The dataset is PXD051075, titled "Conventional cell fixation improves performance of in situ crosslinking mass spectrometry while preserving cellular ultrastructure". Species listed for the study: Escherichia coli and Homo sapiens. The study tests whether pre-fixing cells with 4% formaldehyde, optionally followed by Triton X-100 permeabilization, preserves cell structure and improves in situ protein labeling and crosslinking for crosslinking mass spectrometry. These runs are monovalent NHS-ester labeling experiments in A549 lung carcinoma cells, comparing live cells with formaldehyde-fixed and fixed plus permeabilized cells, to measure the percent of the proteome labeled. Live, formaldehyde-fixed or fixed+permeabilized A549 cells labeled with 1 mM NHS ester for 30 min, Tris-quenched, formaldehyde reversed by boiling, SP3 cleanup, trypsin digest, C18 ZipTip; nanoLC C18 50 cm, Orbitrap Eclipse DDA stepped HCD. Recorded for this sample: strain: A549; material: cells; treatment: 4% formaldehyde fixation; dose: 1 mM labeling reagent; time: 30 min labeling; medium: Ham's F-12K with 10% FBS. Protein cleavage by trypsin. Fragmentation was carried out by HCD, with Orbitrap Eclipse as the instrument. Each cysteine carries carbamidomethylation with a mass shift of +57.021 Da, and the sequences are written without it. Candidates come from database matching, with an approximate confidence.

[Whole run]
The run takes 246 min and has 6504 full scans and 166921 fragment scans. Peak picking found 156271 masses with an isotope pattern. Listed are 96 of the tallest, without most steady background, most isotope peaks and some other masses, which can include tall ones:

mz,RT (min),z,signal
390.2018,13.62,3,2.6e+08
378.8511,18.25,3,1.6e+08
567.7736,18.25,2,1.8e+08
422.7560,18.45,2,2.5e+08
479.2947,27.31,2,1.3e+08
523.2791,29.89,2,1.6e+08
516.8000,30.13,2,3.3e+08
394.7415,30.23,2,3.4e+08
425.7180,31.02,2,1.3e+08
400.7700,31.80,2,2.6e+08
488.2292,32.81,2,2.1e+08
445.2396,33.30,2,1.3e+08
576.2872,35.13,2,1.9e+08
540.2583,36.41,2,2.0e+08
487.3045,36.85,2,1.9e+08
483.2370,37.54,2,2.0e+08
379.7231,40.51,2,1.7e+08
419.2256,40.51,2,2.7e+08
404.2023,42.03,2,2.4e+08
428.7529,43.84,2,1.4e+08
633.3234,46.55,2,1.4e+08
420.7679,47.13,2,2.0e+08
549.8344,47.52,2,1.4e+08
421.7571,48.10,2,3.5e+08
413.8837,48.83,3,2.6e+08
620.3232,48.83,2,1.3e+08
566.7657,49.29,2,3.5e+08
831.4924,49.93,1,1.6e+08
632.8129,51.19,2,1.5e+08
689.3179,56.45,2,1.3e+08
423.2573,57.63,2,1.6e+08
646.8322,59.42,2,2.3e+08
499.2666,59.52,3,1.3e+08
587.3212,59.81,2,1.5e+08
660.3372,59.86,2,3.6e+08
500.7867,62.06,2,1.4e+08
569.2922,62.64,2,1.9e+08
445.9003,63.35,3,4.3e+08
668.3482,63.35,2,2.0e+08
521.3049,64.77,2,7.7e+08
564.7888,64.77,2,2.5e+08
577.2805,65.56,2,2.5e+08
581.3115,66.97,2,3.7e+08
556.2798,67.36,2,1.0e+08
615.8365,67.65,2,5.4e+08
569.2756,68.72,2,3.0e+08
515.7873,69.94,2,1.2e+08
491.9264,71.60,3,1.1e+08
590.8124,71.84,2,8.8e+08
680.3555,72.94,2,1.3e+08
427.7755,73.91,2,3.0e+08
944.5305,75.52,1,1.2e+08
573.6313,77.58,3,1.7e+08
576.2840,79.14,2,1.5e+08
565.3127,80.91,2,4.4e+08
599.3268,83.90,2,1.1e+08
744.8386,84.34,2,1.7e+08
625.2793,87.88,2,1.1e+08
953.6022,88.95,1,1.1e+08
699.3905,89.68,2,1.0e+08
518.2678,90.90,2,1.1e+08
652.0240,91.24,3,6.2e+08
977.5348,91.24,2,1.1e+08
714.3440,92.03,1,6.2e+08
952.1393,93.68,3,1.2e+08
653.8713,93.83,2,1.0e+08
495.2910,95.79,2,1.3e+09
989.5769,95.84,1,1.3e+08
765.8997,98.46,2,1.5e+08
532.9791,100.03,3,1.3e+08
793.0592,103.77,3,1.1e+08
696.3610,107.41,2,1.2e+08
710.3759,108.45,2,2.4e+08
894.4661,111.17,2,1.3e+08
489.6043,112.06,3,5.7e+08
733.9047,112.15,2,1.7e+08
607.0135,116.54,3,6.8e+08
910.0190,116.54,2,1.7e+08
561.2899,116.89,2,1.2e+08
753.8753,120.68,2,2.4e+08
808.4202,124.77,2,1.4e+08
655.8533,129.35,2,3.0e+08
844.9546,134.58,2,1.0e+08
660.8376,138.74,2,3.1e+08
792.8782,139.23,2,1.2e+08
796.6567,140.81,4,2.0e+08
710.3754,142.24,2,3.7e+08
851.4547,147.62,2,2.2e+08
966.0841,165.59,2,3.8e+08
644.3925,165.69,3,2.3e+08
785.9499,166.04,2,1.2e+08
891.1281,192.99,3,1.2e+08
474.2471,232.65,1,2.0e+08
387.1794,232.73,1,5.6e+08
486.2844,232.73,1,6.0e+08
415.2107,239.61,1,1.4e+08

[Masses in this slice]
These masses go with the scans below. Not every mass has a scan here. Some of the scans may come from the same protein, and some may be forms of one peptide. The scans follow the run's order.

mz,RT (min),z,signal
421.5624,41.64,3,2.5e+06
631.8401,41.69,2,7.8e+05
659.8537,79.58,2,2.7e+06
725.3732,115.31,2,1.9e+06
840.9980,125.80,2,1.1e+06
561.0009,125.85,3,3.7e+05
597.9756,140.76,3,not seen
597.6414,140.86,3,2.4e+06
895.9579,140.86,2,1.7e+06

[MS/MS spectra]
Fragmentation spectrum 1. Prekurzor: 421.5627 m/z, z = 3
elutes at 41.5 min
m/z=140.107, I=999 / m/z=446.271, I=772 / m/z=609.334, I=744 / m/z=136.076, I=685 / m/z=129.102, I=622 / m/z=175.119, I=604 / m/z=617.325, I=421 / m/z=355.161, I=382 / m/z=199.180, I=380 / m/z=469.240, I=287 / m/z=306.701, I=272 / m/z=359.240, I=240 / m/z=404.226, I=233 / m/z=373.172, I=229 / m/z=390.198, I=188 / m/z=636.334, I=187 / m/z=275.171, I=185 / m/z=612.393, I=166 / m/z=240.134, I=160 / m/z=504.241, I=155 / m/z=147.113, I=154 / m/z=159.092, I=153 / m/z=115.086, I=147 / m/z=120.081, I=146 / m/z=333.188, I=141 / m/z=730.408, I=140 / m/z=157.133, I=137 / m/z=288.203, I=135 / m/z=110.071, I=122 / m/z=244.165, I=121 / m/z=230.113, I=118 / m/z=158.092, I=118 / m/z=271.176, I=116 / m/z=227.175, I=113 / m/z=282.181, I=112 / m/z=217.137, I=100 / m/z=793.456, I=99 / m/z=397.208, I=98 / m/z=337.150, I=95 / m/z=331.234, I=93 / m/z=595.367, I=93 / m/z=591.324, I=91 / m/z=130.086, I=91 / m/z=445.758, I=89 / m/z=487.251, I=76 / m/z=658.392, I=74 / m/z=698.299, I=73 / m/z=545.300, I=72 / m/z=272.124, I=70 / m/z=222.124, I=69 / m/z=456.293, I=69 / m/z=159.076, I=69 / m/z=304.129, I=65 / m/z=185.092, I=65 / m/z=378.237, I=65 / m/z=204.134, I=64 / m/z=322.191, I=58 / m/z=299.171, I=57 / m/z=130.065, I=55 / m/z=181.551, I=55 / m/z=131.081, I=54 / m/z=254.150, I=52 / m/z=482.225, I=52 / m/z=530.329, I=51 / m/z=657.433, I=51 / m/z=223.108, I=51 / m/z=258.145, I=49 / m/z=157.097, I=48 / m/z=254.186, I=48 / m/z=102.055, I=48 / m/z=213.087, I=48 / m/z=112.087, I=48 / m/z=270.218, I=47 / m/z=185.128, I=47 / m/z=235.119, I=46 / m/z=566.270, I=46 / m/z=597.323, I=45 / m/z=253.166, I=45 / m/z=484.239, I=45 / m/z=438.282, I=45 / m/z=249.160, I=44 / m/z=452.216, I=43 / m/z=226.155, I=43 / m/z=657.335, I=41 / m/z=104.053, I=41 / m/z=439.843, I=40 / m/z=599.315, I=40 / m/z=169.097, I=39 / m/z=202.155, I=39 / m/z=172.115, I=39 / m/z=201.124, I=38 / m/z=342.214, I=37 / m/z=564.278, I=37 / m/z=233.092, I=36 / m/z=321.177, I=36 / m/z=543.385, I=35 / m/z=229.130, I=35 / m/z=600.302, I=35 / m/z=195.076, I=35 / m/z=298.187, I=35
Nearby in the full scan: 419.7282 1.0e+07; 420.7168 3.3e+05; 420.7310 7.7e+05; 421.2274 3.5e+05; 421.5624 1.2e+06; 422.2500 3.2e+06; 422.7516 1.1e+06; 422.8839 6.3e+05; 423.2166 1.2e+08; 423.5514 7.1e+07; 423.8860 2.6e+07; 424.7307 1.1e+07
Peptide: EKDPK(prop)YSALR
Assignment confidence: fairly confident, 90%
Other contenders: n/a
Matched peaks: 102.06 a1 | 112.09 imm(R-17) | 136.08 imm(Y) | 158.09 y1-17 | 175.12 y1 | 240.13 b2-18 | 258.15 b2 | 271.18 y2-17 | 288.20 y2 | 342.21 y3-17 | 355.16 b3-18 | 359.24 y3 | 373.17 b3 | 397.21 int. DPK(prop) | 445.76 y7^2+ | 446.27 y4 | 452.22 b4-18 | 591.32 y5-18 | 609.33 y5 | 636.33 b5-18 | 793.46 y6

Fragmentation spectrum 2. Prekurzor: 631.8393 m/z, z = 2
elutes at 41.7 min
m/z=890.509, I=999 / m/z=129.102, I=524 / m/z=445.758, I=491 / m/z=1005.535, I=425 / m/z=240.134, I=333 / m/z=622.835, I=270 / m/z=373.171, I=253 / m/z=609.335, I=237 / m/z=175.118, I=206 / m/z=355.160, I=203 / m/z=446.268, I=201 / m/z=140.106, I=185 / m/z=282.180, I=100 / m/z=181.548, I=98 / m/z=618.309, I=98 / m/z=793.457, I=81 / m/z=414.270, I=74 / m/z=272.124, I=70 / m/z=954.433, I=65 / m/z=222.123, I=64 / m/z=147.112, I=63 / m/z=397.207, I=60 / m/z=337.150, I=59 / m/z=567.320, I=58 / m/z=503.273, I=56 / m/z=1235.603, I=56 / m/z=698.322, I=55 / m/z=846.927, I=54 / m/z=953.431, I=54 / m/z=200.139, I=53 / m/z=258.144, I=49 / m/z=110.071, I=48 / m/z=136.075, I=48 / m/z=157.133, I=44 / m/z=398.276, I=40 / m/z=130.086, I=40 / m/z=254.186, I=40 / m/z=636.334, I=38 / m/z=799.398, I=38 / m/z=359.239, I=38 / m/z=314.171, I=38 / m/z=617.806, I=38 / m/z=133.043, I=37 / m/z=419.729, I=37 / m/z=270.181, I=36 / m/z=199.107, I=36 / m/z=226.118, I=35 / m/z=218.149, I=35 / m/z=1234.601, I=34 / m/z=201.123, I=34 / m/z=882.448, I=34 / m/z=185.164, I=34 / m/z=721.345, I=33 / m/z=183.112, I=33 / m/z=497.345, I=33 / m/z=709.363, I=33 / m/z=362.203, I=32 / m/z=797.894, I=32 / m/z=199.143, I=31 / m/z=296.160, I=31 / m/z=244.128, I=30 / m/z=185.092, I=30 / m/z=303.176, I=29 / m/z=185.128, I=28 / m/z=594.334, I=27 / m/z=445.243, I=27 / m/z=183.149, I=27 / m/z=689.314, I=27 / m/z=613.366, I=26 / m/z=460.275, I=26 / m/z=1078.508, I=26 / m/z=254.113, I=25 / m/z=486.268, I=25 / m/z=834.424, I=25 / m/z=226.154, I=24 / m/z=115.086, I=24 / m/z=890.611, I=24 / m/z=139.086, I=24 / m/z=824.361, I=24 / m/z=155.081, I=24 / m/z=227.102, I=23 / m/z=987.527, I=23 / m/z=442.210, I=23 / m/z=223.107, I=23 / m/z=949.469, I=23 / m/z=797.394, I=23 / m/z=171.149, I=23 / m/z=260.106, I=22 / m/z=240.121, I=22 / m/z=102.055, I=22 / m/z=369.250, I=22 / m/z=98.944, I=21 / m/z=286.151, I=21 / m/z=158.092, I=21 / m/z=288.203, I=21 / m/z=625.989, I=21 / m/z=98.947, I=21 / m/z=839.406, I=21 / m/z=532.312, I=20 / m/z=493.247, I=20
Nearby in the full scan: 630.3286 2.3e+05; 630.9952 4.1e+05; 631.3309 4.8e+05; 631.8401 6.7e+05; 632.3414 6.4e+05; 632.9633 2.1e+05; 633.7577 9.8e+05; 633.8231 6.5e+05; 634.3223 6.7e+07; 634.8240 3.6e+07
Same neutral mass as scan 1, in a different charge state and at about the same time. Shared peaks include scan 1's b3, y1, y2, y3, y4, y5, y6 and y7^2+.
Peptide: EKDPK(prop)YSALR
Assignment confidence: fairly confident, 90%
Other contenders: n/a
Matched peaks: 102.06 a1 | 136.08 imm(Y) | 157.13 int. AL-28 | 158.09 y1-17 | 175.12 y1 | 185.13 int. AL | 240.13 b2-18 | 244.13 int. KD | 254.19 int. PK(prop)-28 | 258.14 b2 | 282.18 int. PK(prop) | 288.20 y2 | 355.16 b3-18 | 359.24 y3 | 373.17 b3 | 397.21 int. DPK(prop) | 445.24 int. PK(prop)Y | 445.76 y7^2+ | 446.27 y4 | 503.27 y8^2+ | 567.32 y9^2+ | 609.34 y5 | 622.84 p-18^2+ | 636.33 b5-18 | 793.46 y6 | 799.40 b6-18 | 890.51 y7 | 987.53 y8-18 | 1005.54 y8

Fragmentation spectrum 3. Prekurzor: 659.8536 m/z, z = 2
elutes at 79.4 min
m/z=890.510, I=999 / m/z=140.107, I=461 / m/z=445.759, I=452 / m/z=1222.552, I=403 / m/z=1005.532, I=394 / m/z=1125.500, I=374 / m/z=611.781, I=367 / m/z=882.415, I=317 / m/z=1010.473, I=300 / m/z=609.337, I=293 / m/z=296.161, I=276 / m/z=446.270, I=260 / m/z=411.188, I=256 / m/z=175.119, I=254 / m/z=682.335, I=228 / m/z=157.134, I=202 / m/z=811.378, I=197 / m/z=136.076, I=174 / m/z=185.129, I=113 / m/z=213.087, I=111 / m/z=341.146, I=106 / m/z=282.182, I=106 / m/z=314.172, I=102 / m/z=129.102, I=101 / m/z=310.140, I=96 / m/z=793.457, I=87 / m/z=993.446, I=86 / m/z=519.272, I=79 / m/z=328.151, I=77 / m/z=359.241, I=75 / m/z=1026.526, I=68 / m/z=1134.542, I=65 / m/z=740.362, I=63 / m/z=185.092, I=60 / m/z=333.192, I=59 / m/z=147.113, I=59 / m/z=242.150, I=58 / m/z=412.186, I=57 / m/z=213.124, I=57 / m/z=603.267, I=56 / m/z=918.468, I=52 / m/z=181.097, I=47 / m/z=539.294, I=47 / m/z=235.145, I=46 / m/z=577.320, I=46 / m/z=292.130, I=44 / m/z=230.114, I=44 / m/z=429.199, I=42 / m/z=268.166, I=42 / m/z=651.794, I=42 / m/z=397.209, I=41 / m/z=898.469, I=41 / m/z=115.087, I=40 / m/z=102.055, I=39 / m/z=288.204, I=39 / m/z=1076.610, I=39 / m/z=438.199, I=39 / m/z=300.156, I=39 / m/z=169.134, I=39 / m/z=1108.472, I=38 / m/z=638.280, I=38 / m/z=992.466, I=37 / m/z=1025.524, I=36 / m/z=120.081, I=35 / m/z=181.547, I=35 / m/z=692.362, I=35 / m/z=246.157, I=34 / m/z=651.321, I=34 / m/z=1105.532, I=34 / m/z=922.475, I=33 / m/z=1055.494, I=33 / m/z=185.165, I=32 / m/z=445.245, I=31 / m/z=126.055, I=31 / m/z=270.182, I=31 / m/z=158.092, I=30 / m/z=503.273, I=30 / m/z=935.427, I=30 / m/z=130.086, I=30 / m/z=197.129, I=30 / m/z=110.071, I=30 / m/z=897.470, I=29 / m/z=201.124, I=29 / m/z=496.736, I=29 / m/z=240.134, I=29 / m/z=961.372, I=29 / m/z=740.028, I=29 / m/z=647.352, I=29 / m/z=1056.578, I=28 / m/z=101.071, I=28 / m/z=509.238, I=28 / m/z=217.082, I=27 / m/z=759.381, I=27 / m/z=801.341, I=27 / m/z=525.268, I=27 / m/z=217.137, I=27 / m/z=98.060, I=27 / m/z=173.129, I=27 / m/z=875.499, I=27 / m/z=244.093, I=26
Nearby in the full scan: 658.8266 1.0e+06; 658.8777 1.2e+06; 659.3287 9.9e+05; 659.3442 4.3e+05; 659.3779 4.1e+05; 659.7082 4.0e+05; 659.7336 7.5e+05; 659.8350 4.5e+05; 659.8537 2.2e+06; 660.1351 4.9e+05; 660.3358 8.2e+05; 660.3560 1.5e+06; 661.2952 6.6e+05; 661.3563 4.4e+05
Relative to scan 1, this peptide measures about 56.03 Da heavier. The peaks in common include that scan's y1, y2, y3, y4, y5, y6 and y7^2+. Moved by the same mass: scan 1's b2 to 314.17, b3 to 429.20.
Peptide: EK(prop)DPK(prop)YSALR
Assignment confidence: fairly confident, 90%
Other contenders: n/a
Matched peaks: 102.06 a1 | 136.08 imm(Y) | 158.09 y1-17 | 175.12 y1 | 288.20 y2 | 296.16 b2-18 | 314.17 b2 | 359.24 y3 | 397.21 int. K(prop)DP | 411.19 b3-18 | 429.20 b3 | 445.25 int. PK(prop)Y | 445.76 y7^2+ | 446.27 y4 | 503.27 y8^2+ | 609.34 y5 | 692.36 b5-18 | 793.46 y6 | 890.51 y7 | 1005.53 y8

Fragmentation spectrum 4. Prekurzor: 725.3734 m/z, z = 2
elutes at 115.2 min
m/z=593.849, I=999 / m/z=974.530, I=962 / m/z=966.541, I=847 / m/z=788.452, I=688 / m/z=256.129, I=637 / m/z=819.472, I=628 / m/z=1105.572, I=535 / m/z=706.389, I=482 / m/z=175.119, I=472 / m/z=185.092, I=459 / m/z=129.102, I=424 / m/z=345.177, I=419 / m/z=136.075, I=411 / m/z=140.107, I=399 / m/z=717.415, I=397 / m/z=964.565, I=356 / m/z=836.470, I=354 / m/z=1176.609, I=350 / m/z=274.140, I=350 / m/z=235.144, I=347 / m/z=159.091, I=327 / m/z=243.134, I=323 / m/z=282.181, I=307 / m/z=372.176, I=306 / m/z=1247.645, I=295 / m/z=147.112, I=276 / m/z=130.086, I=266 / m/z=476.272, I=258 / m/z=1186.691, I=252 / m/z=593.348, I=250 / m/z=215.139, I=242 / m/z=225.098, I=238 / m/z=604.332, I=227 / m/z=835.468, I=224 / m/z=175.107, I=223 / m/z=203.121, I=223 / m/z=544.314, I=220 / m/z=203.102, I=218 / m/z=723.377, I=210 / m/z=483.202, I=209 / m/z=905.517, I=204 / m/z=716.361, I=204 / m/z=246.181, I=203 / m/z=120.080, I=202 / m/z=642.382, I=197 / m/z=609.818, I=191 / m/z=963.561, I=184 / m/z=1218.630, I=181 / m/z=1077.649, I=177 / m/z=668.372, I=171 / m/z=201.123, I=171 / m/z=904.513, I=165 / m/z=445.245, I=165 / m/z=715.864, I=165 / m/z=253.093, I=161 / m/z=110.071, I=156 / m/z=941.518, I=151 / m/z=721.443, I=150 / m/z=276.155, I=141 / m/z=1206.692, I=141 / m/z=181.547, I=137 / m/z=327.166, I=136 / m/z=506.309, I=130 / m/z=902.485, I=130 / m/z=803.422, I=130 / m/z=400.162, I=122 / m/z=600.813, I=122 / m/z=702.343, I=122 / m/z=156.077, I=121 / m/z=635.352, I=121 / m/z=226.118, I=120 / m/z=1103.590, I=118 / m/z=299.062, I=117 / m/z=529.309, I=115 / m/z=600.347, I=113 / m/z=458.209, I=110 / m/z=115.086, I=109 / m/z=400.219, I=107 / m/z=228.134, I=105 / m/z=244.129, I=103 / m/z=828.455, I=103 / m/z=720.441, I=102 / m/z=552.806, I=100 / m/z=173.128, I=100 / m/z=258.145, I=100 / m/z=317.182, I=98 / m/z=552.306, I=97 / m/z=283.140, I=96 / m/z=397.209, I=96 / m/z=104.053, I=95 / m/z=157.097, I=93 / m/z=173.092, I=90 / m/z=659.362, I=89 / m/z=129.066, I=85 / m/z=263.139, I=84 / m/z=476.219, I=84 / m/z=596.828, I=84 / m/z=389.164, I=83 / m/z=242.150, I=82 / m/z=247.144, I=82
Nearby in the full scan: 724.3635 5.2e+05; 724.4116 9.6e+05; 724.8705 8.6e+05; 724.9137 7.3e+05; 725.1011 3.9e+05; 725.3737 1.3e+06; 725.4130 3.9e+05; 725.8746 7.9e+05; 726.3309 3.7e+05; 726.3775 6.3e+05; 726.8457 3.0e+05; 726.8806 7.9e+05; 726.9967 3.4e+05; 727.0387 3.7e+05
Peptide: TTAAMWALQTVEK
Assignment confidence: confident, 99%
Other contenders: n/a
Matched peaks: 104.05 imm(M) | 129.10 y1-18 | 130.09 y1-17 | 147.11 y1 | 159.09 imm(W) | 175.11 a2 | 185.09 b2-18 | 203.10 b2 | 226.12 int. TAA-18 | 244.13 int. TAA | 256.13 b3-18 | 258.15 y2-18 | 274.14 b3 | 276.16 y2 | 317.18 a4 | 327.17 b4-18 | 345.18 b4 | 389.16 int. AMW | 458.21 b5-18 | 476.22 b5 | 476.27 y4 | 604.33 y5 | 717.42 y6 | 788.45 y7 | 974.53 y8 | 1105.57 y9 | 1176.61 y10 | 1247.65 y11
Probably mixed in: IEEIKDFLLTAR, 2+, precursor 724.41. Ions: 175.12 y1 | 243.13 b2 | 372.18 b3 | 720.44 y6 | 835.47 y7 | 963.56 y8

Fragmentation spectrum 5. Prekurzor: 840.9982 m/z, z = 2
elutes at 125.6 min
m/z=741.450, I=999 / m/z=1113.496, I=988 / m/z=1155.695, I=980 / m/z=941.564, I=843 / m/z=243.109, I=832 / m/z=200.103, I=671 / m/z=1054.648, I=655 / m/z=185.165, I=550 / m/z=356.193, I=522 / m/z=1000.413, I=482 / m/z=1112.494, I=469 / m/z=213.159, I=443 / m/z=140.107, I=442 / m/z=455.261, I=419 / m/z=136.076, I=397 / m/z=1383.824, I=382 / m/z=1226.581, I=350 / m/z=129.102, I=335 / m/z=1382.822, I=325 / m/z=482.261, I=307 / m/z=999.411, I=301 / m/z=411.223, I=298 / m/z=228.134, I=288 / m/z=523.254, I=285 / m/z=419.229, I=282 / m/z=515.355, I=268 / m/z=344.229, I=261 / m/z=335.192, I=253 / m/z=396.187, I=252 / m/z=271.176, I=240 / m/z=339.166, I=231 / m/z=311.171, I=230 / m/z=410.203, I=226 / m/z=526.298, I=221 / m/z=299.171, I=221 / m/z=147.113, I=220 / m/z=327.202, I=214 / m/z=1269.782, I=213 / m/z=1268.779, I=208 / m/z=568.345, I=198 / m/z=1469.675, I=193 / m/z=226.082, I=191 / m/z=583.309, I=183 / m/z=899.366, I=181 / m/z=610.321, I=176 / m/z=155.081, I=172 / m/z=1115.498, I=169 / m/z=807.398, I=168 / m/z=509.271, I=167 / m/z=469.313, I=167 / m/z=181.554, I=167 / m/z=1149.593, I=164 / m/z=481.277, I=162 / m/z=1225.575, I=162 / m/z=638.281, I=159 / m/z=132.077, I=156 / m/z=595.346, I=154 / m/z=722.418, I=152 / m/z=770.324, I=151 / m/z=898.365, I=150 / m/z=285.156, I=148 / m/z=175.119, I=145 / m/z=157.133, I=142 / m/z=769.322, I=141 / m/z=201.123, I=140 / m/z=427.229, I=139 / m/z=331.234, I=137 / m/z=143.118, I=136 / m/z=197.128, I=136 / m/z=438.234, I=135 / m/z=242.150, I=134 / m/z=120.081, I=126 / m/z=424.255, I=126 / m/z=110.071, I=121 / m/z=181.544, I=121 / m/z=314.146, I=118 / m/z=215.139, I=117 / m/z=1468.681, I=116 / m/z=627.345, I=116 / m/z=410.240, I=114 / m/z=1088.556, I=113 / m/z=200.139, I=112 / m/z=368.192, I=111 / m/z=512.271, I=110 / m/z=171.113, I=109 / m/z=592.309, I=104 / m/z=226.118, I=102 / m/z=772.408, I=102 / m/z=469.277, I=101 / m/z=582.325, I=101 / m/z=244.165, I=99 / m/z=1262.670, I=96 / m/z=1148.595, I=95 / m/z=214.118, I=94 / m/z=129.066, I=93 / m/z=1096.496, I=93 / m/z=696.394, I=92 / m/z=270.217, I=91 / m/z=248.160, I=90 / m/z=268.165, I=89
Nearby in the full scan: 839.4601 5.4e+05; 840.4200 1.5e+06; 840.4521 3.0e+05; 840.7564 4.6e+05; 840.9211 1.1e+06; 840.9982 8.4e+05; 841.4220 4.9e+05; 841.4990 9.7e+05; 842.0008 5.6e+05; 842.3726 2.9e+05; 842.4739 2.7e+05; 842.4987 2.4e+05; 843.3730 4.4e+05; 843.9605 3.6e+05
Peptide: GAAVNLTLVTPEK(prop)AIK
Assignment confidence: fairly confident, 90%
Other contenders: n/a
Matched peaks: 129.07 b2 | 129.10 y1-18 | 147.11 y1 | 200.10 b3 | 242.15 int. AAV | 271.18 a4 | 285.16 int. AVN | 299.17 b4 | 327.20 int. VNL | 331.23 y3 | 356.19 int. AAVN | 396.19 b5-17 | 411.22 int. PEK(prop) | 482.26 int. PEK(prop)A | 509.27 b6-17 | 512.27 int. TPEK(prop) | 515.36 y4 | 526.30 b6 | 595.35 int. PEK(prop)AI | 610.32 b7-17 | 627.35 b7 | 722.42 b8-18 | 741.45 y6 | 941.56 y8 | 1054.65 y9 | 1155.70 y10 | 1268.78 y11 | 1269.78 y11 M+1 | 1382.82 y12 | 1383.82 y12 M+1

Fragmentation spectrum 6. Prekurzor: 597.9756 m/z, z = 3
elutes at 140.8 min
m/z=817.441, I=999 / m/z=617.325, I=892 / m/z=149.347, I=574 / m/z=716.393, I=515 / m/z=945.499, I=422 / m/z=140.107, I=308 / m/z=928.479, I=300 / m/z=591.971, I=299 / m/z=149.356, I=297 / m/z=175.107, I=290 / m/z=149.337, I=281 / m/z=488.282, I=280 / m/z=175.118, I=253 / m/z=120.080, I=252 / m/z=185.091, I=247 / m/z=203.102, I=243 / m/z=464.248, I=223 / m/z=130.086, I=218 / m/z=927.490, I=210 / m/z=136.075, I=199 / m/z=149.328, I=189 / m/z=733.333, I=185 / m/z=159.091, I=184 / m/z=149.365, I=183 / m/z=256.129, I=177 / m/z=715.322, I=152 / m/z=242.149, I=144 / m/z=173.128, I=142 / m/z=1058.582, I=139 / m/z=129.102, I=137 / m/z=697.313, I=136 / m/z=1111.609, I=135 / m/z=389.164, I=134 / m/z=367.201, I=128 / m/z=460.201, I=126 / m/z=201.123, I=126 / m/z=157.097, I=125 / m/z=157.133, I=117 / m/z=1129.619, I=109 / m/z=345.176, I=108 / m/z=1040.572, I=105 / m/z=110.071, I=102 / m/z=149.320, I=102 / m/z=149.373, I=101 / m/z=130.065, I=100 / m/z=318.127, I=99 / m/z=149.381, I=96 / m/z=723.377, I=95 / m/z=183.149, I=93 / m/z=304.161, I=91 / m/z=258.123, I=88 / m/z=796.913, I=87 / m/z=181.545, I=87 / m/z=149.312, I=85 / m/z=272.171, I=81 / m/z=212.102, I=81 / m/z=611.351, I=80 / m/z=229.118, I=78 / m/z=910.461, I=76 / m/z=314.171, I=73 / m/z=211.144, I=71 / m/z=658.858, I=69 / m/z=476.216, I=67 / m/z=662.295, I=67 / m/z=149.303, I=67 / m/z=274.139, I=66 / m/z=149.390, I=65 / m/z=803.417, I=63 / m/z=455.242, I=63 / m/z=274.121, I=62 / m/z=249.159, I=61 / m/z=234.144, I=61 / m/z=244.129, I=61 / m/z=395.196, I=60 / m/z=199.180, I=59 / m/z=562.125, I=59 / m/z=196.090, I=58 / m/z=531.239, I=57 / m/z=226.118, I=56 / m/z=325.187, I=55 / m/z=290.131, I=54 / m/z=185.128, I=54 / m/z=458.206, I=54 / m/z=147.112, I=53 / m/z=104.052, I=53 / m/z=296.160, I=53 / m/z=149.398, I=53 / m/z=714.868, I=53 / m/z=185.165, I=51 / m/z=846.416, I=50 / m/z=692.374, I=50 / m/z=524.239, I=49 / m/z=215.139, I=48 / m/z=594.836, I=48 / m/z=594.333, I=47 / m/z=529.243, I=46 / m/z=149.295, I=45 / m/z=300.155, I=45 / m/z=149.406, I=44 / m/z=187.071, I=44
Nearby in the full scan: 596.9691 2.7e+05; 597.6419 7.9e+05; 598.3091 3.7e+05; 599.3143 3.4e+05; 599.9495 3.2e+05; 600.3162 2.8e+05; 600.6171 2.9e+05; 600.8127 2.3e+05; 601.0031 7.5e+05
Peptide: TTAAMWALQTVEK(prop)ER via the M+1 peak
Assignment confidence: fairly confident, 90%
Other contenders: n/a
Matched peaks: 104.05 imm(M) | 157.13 int. AL-28 | 159.09 imm(W) | 173.13 int. TV-28 | 175.11 a2 | 175.12 y1 | 185.09 b2-18 | 185.13 int. AL | 201.12 int. TV | 203.10 b2 | 226.12 int. TAA-18 | 229.12 int. VE | 242.15 int. LQ | 244.13 int. TAA | 256.13 b3-18 | 258.12 int. WA | 274.12 int. AAM | 274.14 b3 | 290.13 int. MW-28 | 296.16 int. EK(prop)-18 | 304.16 y2 | 314.17 int. EK(prop) | 318.13 int. MW | 345.18 b4 | 389.16 int. AMW | 458.21 b5-18 | 460.20 int. AAMW | 464.25 y7-18^2+ | 476.22 b5 | 488.28 y3 | 617.33 y4 | 662.30 b6 | 714.87 y11-18^2+ | 715.32 b7-18 | 716.39 y5 | 733.33 b7 | 817.44 y6 | 846.42 b8 | 927.49 y7-18 | 928.48 y7-17 | 945.50 y7 | 1040.57 y8-18 | 1058.58 y8 | 1111.61 y9-18 | 1129.62 y9

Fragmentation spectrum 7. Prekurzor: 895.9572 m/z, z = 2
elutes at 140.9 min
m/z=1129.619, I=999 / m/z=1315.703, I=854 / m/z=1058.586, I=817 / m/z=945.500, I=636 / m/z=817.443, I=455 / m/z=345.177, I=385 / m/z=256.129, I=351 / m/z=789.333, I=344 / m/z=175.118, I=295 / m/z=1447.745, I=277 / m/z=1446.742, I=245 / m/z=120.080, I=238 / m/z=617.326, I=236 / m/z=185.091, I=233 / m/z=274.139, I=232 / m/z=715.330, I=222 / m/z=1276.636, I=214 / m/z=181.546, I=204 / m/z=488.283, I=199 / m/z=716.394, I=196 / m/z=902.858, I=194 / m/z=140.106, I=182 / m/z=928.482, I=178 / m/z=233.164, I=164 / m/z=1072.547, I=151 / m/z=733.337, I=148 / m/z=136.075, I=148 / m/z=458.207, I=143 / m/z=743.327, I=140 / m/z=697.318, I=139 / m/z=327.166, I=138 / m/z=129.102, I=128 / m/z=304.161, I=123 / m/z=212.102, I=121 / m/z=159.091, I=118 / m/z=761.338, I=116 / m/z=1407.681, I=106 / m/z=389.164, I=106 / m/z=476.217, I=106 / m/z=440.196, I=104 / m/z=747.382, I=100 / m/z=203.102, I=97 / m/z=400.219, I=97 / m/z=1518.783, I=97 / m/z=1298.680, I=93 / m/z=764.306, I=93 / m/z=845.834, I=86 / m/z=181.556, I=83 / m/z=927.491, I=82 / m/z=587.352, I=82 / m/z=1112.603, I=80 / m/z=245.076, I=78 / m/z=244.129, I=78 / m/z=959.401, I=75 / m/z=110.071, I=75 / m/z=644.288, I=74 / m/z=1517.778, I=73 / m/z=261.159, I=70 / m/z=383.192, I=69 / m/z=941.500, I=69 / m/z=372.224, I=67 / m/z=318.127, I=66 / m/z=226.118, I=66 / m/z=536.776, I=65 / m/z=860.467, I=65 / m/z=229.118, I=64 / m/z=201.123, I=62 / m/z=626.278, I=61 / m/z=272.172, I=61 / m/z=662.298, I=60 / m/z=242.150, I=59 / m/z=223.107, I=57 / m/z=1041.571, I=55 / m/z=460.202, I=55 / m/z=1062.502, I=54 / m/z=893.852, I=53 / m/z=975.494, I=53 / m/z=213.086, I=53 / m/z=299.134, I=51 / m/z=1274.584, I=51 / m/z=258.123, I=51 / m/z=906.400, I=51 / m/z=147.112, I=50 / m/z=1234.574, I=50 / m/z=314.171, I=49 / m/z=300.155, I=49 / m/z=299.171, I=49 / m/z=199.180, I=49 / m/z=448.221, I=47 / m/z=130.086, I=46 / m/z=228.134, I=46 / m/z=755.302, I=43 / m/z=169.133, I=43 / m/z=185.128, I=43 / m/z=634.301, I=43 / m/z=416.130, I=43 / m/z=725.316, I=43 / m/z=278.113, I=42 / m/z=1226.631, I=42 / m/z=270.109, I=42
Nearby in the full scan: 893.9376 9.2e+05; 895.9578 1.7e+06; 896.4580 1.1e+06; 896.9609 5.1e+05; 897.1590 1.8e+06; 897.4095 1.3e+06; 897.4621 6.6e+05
Against scan 4, this peptide measures about 341.17 Da heavier. Recurring here: scan 4's b2, b3, b4 and b5. Moved by the same mass: that scan's y1 to 488.28 (y3 here), y2 to 617.33 (y4 here), y4 to 817.44 (y6 here), y5 to 945.50 (y7 here), y6 to 1058.59 (y8 here).
Peptide: TTAAMWALQTVEK(prop)ER
Assignment confidence: fairly confident, 90%
Other contenders: n/a
Matched peaks: 159.09 imm(W) | 175.12 y1 | 185.09 b2-18 | 185.13 int. AL | 201.12 int. TV | 203.10 b2 | 226.12 int. TAA-18 | 229.12 int. VE | 242.15 int. LQ | 244.13 int. TAA | 256.13 b3-18 | 258.12 int. WA | 274.14 b3 | 304.16 y2 | 314.17 int. EK(prop) | 318.13 int. MW | 327.17 b4-18 | 345.18 b4 | 389.16 int. AMW | 448.22 a5 | 458.21 b5-18 | 460.20 int. AAMW | 476.22 b5 | 488.28 y3 | 617.33 y4 | 634.30 a6 | 644.29 b6-18 | 662.30 b6 | 715.33 b7-18 | 716.39 y5 | 733.34 b7 | 817.44 y6 | 927.49 y7-18 | 928.48 y7-17 | 945.50 y7 | 1058.59 y8 | 1112.60 y9-17 | 1129.62 y9 | 1298.68 y10-17 | 1315.70 y10 | 1446.74 y11 | 1447.75 y11 M+1 | 1517.78 y12 | 1518.78 y12 M+1

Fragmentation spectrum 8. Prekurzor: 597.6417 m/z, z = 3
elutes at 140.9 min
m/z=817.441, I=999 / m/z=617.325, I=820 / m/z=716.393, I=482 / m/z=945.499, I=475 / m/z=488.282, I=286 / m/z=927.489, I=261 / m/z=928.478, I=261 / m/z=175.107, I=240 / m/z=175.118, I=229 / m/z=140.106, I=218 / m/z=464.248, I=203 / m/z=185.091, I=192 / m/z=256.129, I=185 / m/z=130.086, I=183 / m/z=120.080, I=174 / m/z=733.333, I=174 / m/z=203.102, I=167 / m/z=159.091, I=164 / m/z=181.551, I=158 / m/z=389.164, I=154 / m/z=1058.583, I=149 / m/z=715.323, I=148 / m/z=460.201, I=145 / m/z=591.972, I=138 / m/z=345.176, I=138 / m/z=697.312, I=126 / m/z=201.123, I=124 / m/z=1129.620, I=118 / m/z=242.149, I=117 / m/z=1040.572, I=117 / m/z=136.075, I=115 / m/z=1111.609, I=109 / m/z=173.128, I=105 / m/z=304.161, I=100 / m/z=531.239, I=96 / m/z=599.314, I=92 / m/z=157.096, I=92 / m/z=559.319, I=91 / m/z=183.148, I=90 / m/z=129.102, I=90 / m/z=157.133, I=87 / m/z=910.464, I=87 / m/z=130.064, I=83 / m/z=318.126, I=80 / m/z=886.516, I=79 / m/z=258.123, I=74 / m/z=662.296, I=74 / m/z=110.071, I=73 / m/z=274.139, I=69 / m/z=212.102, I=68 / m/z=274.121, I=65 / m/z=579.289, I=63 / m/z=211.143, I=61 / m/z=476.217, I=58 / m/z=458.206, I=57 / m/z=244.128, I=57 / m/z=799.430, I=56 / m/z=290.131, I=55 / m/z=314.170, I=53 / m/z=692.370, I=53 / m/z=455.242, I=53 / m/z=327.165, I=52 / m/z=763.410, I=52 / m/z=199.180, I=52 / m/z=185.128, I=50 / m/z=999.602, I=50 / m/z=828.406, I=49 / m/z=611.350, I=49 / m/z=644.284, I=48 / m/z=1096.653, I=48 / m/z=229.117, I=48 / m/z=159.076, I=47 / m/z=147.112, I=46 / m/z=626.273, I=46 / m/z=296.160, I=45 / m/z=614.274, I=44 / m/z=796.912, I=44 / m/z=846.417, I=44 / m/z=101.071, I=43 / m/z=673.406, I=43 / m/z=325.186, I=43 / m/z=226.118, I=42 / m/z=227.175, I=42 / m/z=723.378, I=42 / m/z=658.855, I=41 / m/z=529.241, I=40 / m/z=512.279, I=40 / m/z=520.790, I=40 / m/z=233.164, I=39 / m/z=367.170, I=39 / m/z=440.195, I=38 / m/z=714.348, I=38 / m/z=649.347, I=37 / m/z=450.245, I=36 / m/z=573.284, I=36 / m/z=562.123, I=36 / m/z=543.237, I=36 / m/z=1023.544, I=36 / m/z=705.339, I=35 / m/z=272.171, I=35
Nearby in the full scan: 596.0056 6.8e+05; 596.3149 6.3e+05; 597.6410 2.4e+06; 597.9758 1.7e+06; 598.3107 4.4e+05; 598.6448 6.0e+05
The same neutral mass as scan 7, in a different charge state and at about the same time. Shared peaks include that scan's y2, y3, y4, y5, y6, y7, y8 and y9.
Peptide: TTAAMWALQTVEK(prop)ER
Assignment confidence: fairly confident, 90%
Other contenders: n/a
Matched peaks: 101.07 imm(Q) | 157.13 int. AL-28 | 159.09 imm(W) | 173.13 int. TV-28 | 175.11 a2 | 175.12 y1 | 185.09 b2-18 | 185.13 int. AL | 201.12 int. TV | 203.10 b2 | 226.12 int. TAA-18 | 229.12 int. VE | 242.15 int. LQ | 244.13 int. TAA | 256.13 b3-18 | 258.12 int. WA | 274.12 int. AAM | 274.14 b3 | 290.13 int. MW-28 | 296.16 int. EK(prop)-18 | 304.16 y2 | 314.17 int. EK(prop) | 318.13 int. MW | 327.17 b4-18 | 345.18 b4 | 389.16 int. AMW | 458.21 b5-18 | 460.20 int. AAMW | 464.25 y7-18^2+ | 476.22 b5 | 488.28 y3 | 520.79 y8-18^2+ | 591.97 p-17^3+ | 599.31 y4-18 | 617.33 y4 | 644.28 b6-18 | 649.35 y10-18^2+ | 662.30 b6 | 705.34 a7 | 715.32 b7-18 | 716.39 y5 | 733.33 b7 | 799.43 y6-18 | 817.44 y6 | 828.41 b8-18 | 846.42 b8 | 927.49 y7-18 | 928.48 y7-17 | 945.50 y7 | 1040.57 y8-18 | 1058.58 y8 | 1111.61 y9-18 | 1129.62 y9

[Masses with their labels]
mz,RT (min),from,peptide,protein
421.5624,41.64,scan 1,EKDPK(prop)YSALR,TMEM205
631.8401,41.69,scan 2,EKDPK(prop)YSALR,TMEM205
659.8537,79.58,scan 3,EK(prop)DPK(prop)YSALR,TMEM205
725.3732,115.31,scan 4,TTAAMWALQTVEK,TMEM205
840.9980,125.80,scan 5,GAAVNLTLVTPEK(prop)AIK,SLC25A22 (or a close relative)
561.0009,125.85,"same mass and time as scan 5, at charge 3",GAAVNLTLVTPEK(prop)AIK,SLC25A22 (or a close relative)
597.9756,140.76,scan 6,TTAAMWALQTVEK(prop)ER via the M+1 peak,TMEM205
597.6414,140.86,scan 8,TTAAMWALQTVEK(prop)ER,TMEM205
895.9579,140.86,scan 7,TTAAMWALQTVEK(prop)ER,TMEM205

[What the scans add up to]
- Scans 1, 2, 3, 4, 6, 7 and 8: 3 peptides of Transmembrane protein 205 (TMEM205, Q6UW68). These scans cover residues 110-124 and 145-154 of its 189 residues.